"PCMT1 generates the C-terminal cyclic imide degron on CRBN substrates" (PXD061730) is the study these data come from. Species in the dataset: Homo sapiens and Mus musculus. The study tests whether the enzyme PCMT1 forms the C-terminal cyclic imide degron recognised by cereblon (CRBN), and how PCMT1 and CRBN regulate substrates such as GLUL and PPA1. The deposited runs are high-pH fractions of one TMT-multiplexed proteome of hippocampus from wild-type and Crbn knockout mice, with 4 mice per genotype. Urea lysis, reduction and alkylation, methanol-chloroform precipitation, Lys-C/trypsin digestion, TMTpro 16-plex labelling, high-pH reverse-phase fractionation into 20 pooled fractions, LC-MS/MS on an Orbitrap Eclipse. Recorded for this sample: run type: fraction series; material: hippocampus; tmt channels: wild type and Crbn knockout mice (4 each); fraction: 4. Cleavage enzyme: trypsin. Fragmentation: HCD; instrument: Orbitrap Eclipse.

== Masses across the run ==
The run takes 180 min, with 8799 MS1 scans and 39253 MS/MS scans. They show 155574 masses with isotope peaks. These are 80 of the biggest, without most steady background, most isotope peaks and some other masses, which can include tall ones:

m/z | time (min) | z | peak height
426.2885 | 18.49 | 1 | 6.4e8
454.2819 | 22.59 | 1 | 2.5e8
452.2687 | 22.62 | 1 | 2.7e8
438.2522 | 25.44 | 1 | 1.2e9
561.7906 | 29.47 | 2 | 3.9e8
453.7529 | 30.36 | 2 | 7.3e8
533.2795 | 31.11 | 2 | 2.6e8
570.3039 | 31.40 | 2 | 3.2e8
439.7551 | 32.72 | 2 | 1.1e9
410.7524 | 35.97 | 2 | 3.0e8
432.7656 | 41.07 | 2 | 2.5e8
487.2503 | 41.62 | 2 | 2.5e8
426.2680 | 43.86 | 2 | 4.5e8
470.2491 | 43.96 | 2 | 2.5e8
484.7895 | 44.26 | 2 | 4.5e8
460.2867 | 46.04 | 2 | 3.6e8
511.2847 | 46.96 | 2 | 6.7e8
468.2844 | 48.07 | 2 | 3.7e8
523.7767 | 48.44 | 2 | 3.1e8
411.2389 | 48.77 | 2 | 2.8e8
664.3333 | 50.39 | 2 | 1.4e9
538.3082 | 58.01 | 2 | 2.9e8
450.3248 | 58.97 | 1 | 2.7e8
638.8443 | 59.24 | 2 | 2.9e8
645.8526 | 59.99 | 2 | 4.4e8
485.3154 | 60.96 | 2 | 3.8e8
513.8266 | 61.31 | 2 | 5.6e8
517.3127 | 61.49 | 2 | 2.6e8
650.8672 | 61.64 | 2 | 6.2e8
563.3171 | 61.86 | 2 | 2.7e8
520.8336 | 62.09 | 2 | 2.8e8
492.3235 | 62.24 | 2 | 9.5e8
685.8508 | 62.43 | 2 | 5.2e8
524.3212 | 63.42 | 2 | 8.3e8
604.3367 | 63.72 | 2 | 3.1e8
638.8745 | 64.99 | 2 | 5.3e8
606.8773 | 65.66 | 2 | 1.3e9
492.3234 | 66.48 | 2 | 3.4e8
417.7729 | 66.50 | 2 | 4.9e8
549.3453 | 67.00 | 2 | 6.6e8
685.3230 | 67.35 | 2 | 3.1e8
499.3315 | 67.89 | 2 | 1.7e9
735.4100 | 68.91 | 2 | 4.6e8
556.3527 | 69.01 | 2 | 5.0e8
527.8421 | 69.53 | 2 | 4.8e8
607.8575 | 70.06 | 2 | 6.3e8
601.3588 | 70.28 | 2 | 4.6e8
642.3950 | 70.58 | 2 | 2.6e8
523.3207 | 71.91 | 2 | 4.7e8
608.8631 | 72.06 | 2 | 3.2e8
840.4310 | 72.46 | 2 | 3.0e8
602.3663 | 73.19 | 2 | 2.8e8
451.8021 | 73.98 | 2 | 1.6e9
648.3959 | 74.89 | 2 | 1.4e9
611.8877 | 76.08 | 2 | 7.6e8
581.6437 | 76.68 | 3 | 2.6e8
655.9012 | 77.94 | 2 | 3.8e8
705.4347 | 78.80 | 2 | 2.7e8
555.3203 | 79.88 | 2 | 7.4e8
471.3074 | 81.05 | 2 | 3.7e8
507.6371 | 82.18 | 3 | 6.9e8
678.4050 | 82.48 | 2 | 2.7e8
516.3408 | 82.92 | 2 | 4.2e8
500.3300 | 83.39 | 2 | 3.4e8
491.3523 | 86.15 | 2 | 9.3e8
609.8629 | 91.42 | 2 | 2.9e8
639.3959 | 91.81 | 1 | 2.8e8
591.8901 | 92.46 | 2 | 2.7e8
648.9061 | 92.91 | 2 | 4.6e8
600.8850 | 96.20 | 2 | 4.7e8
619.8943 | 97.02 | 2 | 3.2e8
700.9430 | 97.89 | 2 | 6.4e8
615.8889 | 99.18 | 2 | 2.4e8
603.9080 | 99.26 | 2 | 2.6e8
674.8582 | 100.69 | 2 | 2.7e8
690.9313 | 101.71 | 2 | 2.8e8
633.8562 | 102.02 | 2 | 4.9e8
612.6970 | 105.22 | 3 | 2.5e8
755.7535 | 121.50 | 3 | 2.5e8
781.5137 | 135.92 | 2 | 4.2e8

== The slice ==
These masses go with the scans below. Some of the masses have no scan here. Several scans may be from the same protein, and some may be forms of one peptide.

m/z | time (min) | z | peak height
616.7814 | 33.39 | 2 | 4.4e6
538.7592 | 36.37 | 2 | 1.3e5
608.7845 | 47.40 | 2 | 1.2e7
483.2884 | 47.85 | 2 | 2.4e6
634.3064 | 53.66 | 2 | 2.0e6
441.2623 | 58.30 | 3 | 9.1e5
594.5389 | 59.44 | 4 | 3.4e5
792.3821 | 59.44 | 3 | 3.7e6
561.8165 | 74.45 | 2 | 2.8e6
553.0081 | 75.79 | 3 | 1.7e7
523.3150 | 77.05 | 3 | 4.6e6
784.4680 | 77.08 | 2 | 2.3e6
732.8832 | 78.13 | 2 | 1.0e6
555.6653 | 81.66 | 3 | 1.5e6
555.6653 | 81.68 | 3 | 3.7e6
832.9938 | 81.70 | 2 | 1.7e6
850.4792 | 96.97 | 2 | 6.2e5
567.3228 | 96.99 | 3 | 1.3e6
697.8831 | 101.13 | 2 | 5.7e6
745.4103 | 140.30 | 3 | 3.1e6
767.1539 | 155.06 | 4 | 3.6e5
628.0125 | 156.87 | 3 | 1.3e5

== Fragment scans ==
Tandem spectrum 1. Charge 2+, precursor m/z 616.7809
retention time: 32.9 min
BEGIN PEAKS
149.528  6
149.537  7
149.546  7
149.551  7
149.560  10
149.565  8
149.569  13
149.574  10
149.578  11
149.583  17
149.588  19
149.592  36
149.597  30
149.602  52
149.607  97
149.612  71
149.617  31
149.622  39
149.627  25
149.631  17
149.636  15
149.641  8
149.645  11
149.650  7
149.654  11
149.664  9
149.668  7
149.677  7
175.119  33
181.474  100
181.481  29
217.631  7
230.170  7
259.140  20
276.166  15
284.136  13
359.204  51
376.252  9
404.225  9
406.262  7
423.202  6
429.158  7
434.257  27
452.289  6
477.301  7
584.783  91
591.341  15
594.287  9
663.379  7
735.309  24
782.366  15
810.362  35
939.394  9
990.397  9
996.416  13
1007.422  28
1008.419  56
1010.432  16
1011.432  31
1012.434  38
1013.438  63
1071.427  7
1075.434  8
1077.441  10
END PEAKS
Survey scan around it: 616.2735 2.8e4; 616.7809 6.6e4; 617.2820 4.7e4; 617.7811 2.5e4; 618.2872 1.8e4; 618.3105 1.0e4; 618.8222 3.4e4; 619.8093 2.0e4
Identified fragments: 584.78 (precursor-CH4SO^2), 359.20 (y3-CH4SO), 810.36 (b4), 175.12 (y1), 434.26 (b1), 735.31 (y6-CH4SO), 259.14 (y2-NH3), 782.37 (a4), 276.17 (y2), 939.39 (b5-H2O), 594.29 (b2), 406.26 (a1), 423.20 (y3)
Proposed peptide: (+304.21)-EC(+57.02)TDM(+15.99)TR
ID confidence: highly likely, 90%

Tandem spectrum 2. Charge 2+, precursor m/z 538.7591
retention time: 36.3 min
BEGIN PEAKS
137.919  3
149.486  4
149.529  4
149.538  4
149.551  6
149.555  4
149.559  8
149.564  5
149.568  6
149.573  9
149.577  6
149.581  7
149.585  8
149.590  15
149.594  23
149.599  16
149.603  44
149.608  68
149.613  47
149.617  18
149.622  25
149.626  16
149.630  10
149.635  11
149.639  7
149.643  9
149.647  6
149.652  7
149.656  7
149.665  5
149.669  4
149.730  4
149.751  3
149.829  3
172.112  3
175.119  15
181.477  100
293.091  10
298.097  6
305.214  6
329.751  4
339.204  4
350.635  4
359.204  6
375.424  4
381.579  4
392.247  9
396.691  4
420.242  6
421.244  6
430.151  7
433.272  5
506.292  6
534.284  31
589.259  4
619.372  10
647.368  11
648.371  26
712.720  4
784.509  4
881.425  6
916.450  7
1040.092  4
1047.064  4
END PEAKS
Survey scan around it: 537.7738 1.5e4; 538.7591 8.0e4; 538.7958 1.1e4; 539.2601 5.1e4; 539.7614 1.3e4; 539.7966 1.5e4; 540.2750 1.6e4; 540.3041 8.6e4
Identified fragments: none
Proposed peptide: no confident match

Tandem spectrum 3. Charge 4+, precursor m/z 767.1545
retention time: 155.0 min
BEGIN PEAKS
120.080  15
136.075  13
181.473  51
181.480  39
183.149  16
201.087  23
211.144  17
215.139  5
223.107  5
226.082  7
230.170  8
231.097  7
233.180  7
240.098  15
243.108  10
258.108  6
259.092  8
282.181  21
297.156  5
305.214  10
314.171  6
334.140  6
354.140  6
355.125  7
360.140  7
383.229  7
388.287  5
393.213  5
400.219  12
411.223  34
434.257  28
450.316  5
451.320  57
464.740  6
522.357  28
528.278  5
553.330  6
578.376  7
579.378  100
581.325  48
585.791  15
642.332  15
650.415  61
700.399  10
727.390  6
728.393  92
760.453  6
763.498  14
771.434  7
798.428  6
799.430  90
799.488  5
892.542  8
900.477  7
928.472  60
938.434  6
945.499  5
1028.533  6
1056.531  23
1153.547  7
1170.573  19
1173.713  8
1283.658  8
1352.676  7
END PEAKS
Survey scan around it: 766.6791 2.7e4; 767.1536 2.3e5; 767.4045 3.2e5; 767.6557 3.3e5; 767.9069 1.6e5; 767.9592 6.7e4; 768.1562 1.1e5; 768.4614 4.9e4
Identified fragments: 579.38 (y3), 728.39 (b3), 799.43 (b4), 650.42 (y4), 928.47 (b5), 451.32 (y1), 581.33 (b2), 411.22 (internal EPLA), 522.36 (y2), 434.26 (b1), 1056.53 (b6), 201.09 (internal AE), 282.18 (internal PLA), 1170.57 (b7), 211.14 (internal PL), 183.15 (internal PL-CO), 120.08 (immonium F), 240.10 (internal EQ-H2O), 763.50 (y5), 136.08 (immonium Y), 700.40 (a3), 243.11 (internal QN), 305.21 (intact tag), 1283.66 (b8), 1173.71 (y9), 259.09 (internal EE), 892.54 (y6), 231.10 (internal TE), 900.48 (a5), 1352.68 (b9-H2O), 1153.55 (b7-NH3), 771.43 (a4), 360.14 (internal TEE), 1028.53 (a6), 314.17 (internal LAE), 258.11 (internal EQ), 553.33 (a2)
Proposed peptide: (+304.21)-EFFAEQNLSYTEEPLAEIAGAK(+304.21)
ID confidence: almost certain, 99%

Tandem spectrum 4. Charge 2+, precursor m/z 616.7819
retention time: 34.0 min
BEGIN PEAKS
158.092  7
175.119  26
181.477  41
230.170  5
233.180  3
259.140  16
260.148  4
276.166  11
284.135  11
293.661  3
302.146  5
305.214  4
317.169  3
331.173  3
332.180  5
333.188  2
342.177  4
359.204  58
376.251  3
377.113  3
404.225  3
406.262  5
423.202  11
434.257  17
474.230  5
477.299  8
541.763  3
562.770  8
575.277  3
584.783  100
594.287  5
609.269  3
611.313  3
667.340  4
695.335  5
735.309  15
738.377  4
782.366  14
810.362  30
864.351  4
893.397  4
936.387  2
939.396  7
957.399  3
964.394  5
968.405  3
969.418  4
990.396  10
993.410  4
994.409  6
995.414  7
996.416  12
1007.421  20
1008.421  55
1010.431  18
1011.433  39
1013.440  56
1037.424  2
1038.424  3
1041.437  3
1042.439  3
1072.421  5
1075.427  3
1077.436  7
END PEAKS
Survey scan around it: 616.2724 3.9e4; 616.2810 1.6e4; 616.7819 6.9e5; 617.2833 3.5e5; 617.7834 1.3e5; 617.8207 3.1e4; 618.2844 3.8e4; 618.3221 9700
The same precursor as scan 1. Shared peaks include that scan's b1, b2, b4, y1, y2 and y3.
Identified fragments: 584.78 (precursor-CH4SO^2), 359.20 (y3-CH4SO), 810.36 (b4), 175.12 (y1), 434.26 (b1), 259.14 (y2-NH3), 735.31 (y6-CH4SO), 782.37 (a4), 423.20 (y3), 276.17 (y2), 158.09 (y1-NH3), 474.23 (y4-CH4SO), 695.34 (b3), 594.29 (b2), 406.26 (a1), 305.21 (intact tag), 893.40 (b5-CH4SO), 667.34 (a3), 575.28 (y5-CH4SO), 957.40 (b5)
Proposed peptide: (+304.21)-EC(+57.02)TDM(+15.99)TR
ID confidence: almost certain, 99%

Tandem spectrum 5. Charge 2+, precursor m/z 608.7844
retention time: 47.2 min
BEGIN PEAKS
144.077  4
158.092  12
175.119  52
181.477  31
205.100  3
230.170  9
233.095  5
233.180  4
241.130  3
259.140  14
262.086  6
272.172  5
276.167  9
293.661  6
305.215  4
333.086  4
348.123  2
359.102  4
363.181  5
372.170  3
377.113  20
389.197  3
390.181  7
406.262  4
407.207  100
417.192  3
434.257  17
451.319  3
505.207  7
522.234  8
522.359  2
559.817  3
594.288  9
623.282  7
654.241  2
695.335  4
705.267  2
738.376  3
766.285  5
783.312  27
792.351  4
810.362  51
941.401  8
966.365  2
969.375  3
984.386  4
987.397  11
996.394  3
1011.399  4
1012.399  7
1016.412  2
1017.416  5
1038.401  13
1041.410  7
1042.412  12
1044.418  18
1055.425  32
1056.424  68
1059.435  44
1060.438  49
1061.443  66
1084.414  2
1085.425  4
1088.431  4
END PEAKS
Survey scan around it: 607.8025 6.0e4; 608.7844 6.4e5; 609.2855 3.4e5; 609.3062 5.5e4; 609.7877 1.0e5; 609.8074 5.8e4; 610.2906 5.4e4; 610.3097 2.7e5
Against scan 1, the neutral mass is about 15.99 Da lighter. Recurring here: scan 1's b1, b2, b4, y1 and y2. Shifted by that mass: that scan's y3 to 407.21.
Identified fragments: 407.21 (y3), 175.12 (y1), 810.36 (b4), 783.31 (y6), 377.11 (internal C(+57.02)TD), 434.26 (b1), 259.14 (y2-NH3), 158.09 (y1-NH3), 594.29 (b2), 276.17 (y2), 522.23 (y4), 941.40 (b5), 623.28 (y5), 505.21 (y4-NH3), 390.18 (y3-NH3), 262.09 (internal C(+57.02)T), 233.10 (internal MT), 766.29 (y6-NH3), 359.10 (internal C(+57.02)TD-H2O), 792.35 (b4-H2O), 406.26 (a1), 695.34 (b3), 305.22 (intact tag), 205.10 (internal MT-CO), 389.20 (y3-H2O), 348.12 (internal TDM)
Proposed peptide: (+304.21)-EC(+57.02)TDMTR
ID confidence: almost certain, 99%

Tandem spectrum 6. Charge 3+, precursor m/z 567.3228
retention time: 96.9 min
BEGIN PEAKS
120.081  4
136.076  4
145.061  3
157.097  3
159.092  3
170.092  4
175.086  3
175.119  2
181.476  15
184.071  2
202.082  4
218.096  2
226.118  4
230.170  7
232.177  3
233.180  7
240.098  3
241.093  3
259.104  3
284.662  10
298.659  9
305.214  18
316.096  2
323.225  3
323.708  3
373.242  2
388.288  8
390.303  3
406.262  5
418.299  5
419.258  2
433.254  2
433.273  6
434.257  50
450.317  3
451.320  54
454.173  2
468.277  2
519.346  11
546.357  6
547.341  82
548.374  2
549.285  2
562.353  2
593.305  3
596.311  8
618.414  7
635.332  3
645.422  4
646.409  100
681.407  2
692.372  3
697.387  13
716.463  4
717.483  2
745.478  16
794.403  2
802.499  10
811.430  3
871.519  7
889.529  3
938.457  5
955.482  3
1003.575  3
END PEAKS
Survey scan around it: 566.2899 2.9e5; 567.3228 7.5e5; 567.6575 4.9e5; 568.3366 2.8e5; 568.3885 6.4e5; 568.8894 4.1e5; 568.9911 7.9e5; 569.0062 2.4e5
Identified fragments: 646.41 (b3), 547.34 (b2), 451.32 (y1), 434.26 (b1), 305.21 (intact tag), 745.48 (b4), 697.39 (y3), 519.35 (a2), 802.50 (b5), 618.41 (a3), 871.52 (b6-H2O), 406.26 (a1), 938.46 (y6-NH3), 202.08 (internal SN), 157.10 (internal VG), 955.48 (y6), 811.43 (y4), 1003.58 (b7), 241.09 (internal GSN-H2O), 259.10 (internal GSN), 145.06 (internal GS), 889.53 (b6), 717.48 (a4), 794.40 (y4-NH3), 184.07 (internal SN-H2O)
Proposed peptide: (+304.21)-EIVVGSNMDK(+304.21)
ID confidence: almost certain, 99%

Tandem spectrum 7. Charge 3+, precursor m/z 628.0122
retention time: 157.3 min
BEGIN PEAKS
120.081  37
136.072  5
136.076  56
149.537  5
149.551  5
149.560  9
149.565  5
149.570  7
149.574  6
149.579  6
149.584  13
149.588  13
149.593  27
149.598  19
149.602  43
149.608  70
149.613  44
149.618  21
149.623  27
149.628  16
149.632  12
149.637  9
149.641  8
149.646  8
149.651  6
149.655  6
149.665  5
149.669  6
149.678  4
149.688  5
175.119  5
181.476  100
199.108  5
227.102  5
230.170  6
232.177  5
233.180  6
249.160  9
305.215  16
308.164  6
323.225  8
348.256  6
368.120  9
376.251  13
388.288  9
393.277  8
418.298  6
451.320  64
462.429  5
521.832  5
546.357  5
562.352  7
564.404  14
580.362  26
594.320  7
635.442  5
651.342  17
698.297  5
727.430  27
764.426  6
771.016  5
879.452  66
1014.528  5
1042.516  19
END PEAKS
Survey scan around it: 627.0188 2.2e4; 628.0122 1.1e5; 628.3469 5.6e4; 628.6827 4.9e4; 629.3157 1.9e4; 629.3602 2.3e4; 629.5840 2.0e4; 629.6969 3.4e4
Identified fragments: 879.45 (b5), 451.32 (y1), 136.08 (immonium Y), 120.08 (immonium F), 727.43 (y3), 580.36 (y2), 1042.52 (b6), 651.34 (b3), 305.22 (intact tag), 376.25 (b1), 562.35 (y2-H2O), 594.32 (b2), 764.43 (b4), 348.26 (a1), 1014.53 (a6)
Proposed peptide: (+304.21)-AW(+31.99)GLDYLFEK(+304.21)
ID confidence: highly likely, 90%

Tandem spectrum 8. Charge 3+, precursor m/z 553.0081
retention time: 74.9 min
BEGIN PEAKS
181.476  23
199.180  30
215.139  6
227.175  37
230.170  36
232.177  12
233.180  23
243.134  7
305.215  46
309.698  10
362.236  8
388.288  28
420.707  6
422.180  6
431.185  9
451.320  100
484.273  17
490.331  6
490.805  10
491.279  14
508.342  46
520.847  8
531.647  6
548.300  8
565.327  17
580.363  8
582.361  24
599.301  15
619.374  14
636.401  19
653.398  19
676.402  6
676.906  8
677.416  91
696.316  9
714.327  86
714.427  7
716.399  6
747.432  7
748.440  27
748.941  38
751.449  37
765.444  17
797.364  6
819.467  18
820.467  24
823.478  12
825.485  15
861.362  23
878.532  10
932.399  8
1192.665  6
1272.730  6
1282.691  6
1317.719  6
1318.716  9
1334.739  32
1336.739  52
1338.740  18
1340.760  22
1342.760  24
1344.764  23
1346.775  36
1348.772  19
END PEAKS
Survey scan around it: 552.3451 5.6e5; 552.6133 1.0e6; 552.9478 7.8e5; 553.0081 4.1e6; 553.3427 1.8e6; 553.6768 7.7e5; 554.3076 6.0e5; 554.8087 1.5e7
Identified fragments: 451.32 (y1), 677.42 (y3), 305.22 (intact tag), 491.28 (b2), 490.81 (b4^2), 580.36 (y2), 362.24 (b1), 548.30 (b3)
Proposed peptide: (+304.21)-GEGK(+304.21)PEK(+304.21)
ID confidence: almost certain, 98%

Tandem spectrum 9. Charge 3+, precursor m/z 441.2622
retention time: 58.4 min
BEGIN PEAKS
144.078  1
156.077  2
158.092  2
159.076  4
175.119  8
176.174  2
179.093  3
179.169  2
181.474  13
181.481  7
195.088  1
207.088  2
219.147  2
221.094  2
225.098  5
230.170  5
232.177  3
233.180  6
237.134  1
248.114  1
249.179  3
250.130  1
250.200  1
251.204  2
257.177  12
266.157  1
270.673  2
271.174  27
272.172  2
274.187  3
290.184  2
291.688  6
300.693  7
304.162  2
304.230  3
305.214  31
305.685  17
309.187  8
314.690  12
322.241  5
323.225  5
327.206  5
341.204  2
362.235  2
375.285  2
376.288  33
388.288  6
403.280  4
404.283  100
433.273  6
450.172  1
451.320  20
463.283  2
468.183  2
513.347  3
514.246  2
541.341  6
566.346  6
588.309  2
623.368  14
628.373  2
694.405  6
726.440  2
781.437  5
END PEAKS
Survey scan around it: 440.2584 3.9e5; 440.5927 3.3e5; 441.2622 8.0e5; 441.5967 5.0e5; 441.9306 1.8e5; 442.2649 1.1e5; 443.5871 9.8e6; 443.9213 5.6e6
Identified fragments: 404.28 (b1), 376.29 (a1), 305.21 (intact tag), 271.17 (b2^2), 451.32 (y1), 305.69 (b3-H2O^2), 623.37 (y3), 314.69 (b3^2), 541.34 (b2), 566.35 (y2), 694.41 (y4), 225.10 (internal HS), 781.44 (y5), 159.08 (internal SA), 513.35 (a2), 341.20 (b4-H2O^2), 628.37 (b3), 207.09 (internal HS-H2O)
Proposed peptide: (+304.21)-VHSAGDK(+304.21)
ID confidence: highly likely, 95%

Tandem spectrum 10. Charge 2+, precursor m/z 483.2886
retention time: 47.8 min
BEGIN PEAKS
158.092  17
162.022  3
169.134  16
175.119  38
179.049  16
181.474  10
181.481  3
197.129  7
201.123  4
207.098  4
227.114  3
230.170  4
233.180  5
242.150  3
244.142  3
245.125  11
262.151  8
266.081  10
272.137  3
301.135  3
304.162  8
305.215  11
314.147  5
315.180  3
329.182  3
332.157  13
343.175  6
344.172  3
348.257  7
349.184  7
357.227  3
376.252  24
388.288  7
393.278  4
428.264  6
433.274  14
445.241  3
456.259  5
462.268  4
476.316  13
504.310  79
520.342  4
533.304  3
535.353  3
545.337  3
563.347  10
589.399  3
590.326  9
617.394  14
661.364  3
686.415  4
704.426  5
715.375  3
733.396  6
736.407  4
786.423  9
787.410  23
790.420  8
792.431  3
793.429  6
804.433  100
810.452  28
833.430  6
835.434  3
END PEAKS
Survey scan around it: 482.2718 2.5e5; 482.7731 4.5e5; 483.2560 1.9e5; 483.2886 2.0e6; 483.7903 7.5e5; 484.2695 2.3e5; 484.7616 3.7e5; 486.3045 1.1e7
Identified fragments: 504.31 (b3), 175.12 (y1), 376.25 (b1), 158.09 (y1-NH3), 433.27 (b2), 617.39 (b4), 476.32 (a3), 332.16 (y3-NH3), 305.22 (intact tag), 245.13 (y2-NH3), 590.33 (y6), 262.15 (y2), 349.18 (y3), 348.26 (a1), 704.43 (b5), 686.42 (b5-H2O), 201.12 (internal IS), 462.27 (y4), 533.30 (y5), 589.40 (a4), 329.18 (internal GAIS), 244.14 (y2-H2O), 445.24 (y4-NH3), 242.15 (internal GAI)
Proposed peptide: (+304.21)-AGAISSR
ID confidence: highly likely, 95%

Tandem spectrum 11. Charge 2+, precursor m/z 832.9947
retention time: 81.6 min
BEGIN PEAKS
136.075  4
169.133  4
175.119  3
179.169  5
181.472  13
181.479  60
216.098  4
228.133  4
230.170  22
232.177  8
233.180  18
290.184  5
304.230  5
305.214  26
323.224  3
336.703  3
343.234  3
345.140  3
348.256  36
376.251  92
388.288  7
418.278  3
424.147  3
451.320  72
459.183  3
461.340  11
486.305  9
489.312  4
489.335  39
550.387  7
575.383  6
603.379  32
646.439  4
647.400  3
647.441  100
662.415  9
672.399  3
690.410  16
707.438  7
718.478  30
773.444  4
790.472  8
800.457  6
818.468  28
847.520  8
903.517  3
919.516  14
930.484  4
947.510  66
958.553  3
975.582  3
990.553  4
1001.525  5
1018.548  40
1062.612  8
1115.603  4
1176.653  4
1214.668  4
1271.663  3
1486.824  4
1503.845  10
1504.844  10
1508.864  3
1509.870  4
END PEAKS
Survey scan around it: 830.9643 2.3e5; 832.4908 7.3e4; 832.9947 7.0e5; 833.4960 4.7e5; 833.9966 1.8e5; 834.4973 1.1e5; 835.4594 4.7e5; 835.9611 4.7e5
Identified fragments: 647.44 (y3), 376.25 (b1), 451.32 (y1), 947.51 (b6), 1018.55 (b7), 489.34 (b2), 348.26 (a1), 603.38 (b3), 718.48 (y4), 818.47 (b5), 305.21 (intact tag), 690.41 (b4), 919.52 (a6), 461.34 (a2), 662.42 (a4), 790.47 (a5), 1062.61 (y7), 847.52 (y5), 550.39 (y2), 800.46 (b5-H2O), 575.38 (a3), 1001.53 (b7-NH3), 1115.60 (b8), 990.55 (a7), 1176.65 (y8), 1214.67 (b9), 930.48 (b6-NH3), 216.10 (internal SQ), 228.13 (internal IN), 958.55 (y6-NH3), 345.14 (internal SQE), 975.58 (y6), 459.18 (internal NSQE), 672.40 (b4-H2O)
Proposed peptide: (+304.21)-AINSQEAPVK(+304.21)
ID confidence: almost certain, 99%

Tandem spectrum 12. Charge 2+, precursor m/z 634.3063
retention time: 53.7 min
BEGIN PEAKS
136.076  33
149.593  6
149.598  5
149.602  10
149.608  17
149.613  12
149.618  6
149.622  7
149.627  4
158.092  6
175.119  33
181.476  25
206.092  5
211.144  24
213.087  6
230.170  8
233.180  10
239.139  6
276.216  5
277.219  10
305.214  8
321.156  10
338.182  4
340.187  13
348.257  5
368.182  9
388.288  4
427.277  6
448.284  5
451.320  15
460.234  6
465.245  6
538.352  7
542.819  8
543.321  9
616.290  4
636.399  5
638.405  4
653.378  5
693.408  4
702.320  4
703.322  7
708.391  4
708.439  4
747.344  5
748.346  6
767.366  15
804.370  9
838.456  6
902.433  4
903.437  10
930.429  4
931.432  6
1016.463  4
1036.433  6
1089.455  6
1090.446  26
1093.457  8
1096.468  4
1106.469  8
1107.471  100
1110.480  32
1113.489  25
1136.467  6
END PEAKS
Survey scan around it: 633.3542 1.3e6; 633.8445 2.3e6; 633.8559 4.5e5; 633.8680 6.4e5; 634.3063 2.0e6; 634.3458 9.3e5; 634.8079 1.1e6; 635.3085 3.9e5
Identified fragments: 175.12 (y1), 136.08 (immonium Y), 767.37 (b5), 321.16 (y2-NH3), 305.21 (intact tag), 465.25 (b1), 158.09 (y1-NH3), 338.18 (y2), 702.32 (y6), 902.43 (a6), 930.43 (b6)
Proposed peptide: (+304.21)-C(+57.02)TSGGYYR
ID confidence: almost certain, 99%

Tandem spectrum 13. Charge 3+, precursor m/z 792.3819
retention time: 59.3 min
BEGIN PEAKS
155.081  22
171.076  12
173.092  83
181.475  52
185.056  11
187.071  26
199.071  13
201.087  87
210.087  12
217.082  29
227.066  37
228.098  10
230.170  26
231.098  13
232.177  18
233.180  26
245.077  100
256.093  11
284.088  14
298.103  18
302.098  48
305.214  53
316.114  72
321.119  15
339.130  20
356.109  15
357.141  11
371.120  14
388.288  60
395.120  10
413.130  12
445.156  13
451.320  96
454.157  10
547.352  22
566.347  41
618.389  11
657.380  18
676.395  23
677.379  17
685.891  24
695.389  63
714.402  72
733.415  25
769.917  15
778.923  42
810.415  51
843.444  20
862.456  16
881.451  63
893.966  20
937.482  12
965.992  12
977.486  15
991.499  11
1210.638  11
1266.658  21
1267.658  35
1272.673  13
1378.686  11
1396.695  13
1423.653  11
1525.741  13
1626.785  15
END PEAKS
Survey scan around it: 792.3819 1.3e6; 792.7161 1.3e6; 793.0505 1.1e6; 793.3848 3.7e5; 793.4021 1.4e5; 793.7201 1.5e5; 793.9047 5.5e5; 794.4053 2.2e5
Identified fragments: 245.08 (internal ED), 451.32 (y1), 201.09 (b2), 173.09 (a2), 316.11 (b3), 714.40 (y8^2), 881.45 (y5), 695.39 (y3), 305.21 (intact tag), 810.42 (y4), 302.10 (internal DEG), 778.92 (y9^2), 566.35 (y2), 227.07 (internal ED-H2O), 217.08 (internal ED-CO), 187.07 (internal EG), 685.89 (y7^2), 676.40 (internal EGGK(+304.21)), 547.35 (internal GGK(+304.21)), 843.44 (y10^2), 893.97 (y11^2), 298.10 (b3-H2O), 657.38 (y6^2), 677.38 (y3-H2O), 769.92 (y9-H2O^2), 284.09 (internal DEG-H2O), 231.10 (internal TE), 445.16 (b4), 965.99 (y13^2), 937.48 (y12^2), 618.39 (internal GGK(+304.21)A)
Proposed peptide: AEDEGSTEEGGK(+304.21)ADEDK(+304.21)
ID confidence: almost certain, 99%

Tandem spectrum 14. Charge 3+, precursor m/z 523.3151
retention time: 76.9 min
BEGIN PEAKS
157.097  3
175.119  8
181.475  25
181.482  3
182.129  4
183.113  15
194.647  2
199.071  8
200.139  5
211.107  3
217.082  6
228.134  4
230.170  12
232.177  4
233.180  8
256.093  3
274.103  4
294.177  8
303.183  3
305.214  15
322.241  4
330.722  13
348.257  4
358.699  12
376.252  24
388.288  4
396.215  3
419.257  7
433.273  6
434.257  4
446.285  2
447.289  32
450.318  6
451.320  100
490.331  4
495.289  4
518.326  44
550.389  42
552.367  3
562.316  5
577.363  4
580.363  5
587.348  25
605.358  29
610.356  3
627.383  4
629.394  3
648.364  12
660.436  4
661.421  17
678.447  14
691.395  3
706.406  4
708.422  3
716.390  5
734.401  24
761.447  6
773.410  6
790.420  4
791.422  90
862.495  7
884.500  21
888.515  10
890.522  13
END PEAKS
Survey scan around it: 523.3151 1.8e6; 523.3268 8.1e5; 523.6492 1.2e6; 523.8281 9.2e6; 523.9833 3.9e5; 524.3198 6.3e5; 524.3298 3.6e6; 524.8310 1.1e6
Identified fragments: 451.32 (y1), 791.42 (b6), 518.33 (b3), 550.39 (y2), 447.29 (b2), 605.36 (b4), 587.35 (b4-H2O), 734.40 (b5), 376.25 (b1), 661.42 (y3-NH3), 305.21 (intact tag), 678.45 (y3), 199.07 (internal SE-H2O), 773.41 (b6-H2O), 217.08 (internal SE), 716.39 (b5-H2O), 200.14 (internal VQ-CO), 274.10 (internal SEG), 348.26 (a1), 490.33 (a3), 660.44 (y3-H2O), 228.13 (internal VQ), 577.36 (a4), 706.41 (a5), 157.10 (internal GV), 256.09 (internal SEG-H2O)
Proposed peptide: (+304.21)-AAASEGVQVK(+304.21)
ID confidence: almost certain, 99%

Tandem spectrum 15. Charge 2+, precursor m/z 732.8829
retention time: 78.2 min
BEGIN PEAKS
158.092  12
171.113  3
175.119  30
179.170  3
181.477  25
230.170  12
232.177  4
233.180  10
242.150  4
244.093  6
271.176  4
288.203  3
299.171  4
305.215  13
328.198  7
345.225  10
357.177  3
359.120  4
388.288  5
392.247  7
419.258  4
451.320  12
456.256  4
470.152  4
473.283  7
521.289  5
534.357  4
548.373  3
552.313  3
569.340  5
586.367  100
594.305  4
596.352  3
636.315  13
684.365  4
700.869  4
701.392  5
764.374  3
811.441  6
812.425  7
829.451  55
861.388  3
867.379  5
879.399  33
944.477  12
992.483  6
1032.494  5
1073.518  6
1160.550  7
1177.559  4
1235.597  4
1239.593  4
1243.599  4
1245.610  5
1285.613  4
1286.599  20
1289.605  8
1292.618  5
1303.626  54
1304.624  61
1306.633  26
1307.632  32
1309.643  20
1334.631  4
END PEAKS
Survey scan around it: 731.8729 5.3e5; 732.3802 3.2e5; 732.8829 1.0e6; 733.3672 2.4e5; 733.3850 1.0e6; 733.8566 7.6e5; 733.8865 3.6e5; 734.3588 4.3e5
Identified fragments: 586.37 (y5), 829.45 (y7), 879.40 (b5), 175.12 (y1), 636.32 (b3), 305.22 (intact tag), 944.48 (y8), 158.09 (y1-NH3), 345.23 (y3), 392.25 (b1), 473.28 (y4), 812.43 (y7-NH3), 328.20 (y3-NH3), 244.09 (internal DQ), 992.48 (b6), 1073.52 (y9), 811.44 (y7-H2O), 701.39 (y6), 569.34 (y5-NH3), 521.29 (b2), 456.26 (y4-NH3), 359.12 (internal DQD), 271.18 (y2-NH3), 1177.56 (b8), 684.37 (y6-NH3), 242.15 (internal LQ), 299.17 (internal LQG), 357.18 (internal QDL), 764.37 (b4), 861.39 (b5-H2O), 171.11 (internal GL), 288.20 (y2)
Proposed peptide: (+304.21)-SEDQDLQGLR
ID confidence: almost certain, 99%

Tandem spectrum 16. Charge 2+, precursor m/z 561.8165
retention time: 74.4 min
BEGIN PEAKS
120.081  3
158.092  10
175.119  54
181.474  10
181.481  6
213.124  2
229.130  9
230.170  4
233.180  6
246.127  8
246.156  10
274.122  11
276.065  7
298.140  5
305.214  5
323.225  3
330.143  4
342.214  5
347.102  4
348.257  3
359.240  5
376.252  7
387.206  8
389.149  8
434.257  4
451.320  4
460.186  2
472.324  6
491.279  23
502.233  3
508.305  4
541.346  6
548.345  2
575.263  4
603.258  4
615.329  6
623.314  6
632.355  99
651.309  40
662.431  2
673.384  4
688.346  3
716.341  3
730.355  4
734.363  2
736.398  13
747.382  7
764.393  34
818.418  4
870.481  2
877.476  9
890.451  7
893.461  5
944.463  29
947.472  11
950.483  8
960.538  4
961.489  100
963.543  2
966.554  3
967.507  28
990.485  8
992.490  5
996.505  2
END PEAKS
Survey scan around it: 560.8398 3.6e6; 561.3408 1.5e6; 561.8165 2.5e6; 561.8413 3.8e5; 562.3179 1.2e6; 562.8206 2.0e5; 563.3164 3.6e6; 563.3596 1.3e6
Identified fragments: 632.36 (y5), 175.12 (y1), 651.31 (b3), 764.39 (b4), 491.28 (b2), 736.40 (a4), 274.12 (internal C(+57.02)L), 246.16 (y2), 158.09 (y1-NH3), 229.13 (y2-NH3), 877.48 (b5), 389.15 (internal DC(+57.02)L), 387.21 (internal C(+57.02)LI), 246.13 (internal C(+57.02)L-CO), 747.38 (y6), 376.25 (b1), 276.07 (internal DC(+57.02)), 623.31 (a3), 615.33 (y5-NH3), 472.32 (y4), 342.21 (y3-NH3), 359.24 (y3), 305.21 (intact tag), 730.36 (y6-NH3), 502.23 (internal DC(+57.02)LI), 348.26 (a1)
Proposed peptide: (+304.21)-ADC(+57.02)LIAR
ID confidence: about even, 50%
Other candidates: (+304.21)-ADC(+57.02)LLAR (about even, 50%)
These differ only by I and L, which have the same mass.

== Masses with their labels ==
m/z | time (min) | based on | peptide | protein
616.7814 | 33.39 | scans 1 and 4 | (+304.21)-EC(+57.02)TDM(+15.99)TR | a variant or close relative of Tceal5
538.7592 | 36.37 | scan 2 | not assigned | -
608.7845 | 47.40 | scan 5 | (+304.21)-EC(+57.02)TDMTR | a variant or close relative of Tceal5
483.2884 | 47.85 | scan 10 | (+304.21)-AGAISSR | Ccnt1
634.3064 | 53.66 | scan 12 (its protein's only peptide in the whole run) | (+304.21)-C(+57.02)TSGGYYR | Apip (rests on one peptide)
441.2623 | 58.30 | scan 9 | (+304.21)-VHSAGDK(+304.21) | Ccnt1
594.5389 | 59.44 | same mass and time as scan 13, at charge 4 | AEDEGSTEEGGK(+304.21)ADEDK(+304.21) | Tceal5
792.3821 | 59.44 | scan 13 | AEDEGSTEEGGK(+304.21)ADEDK(+304.21) | Tceal5
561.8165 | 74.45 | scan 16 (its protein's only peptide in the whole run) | (+304.21)-ADC(+57.02)LIAR (I or L uncertain) | Hlcs (rests on one peptide)
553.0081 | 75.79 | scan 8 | (+304.21)-GEGK(+304.21)PEK(+304.21) | Tceal5
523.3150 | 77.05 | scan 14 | (+304.21)-AAASEGVQVK(+304.21) | Mecp2
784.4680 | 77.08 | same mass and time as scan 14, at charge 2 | (+304.21)-AAASEGVQVK(+304.21) | Mecp2
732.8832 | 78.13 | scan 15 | (+304.21)-SEDQDLQGLR | Mecp2
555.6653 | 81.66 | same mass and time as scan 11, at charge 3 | (+304.21)-AINSQEAPVK(+304.21) | Hip1r
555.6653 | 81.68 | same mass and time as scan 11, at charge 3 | (+304.21)-AINSQEAPVK(+304.21) | Hip1r
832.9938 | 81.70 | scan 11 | (+304.21)-AINSQEAPVK(+304.21) | Hip1r
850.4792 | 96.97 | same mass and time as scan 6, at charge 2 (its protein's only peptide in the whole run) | (+304.21)-EIVVGSNMDK(+304.21) | Cdk11b (or a close relative) (rests on one peptide)
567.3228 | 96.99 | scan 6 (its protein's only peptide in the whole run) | (+304.21)-EIVVGSNMDK(+304.21) | Cdk11b (or a close relative) (rests on one peptide)
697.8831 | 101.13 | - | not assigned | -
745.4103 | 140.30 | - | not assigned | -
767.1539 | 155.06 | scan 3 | (+304.21)-EFFAEQNLSYTEEPLAEIAGAK(+304.21) | Tpmt
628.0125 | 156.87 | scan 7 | (+304.21)-AW(+31.99)GLDYLFEK(+304.21) | Tpmt

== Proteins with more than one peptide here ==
- Scans 1, 4, 5, 8 and 13: 3 peptides of Transcription elongation factor A protein-like 5 (Tceal5, Q8CCT4) or of its close relatives.
- Scans 3 and 7: 2 peptides of Thiopurine S-methyltransferase (Tpmt, O55060). These scans cover residues 93-114 and 224-233 of its 240 residues.
- Scans 9 and 10: 2 peptides of Cyclin-T1 (Ccnt1, Q9QWV9). These scans cover residues 485-491 and 693-699 of its 724 residues.
- Scans 14 and 15: 2 peptides of Methyl-CpG-binding protein 2 (Mecp2, Q9Z2D6). These scans cover residues 13-22 and 201-210 of its 484 residues.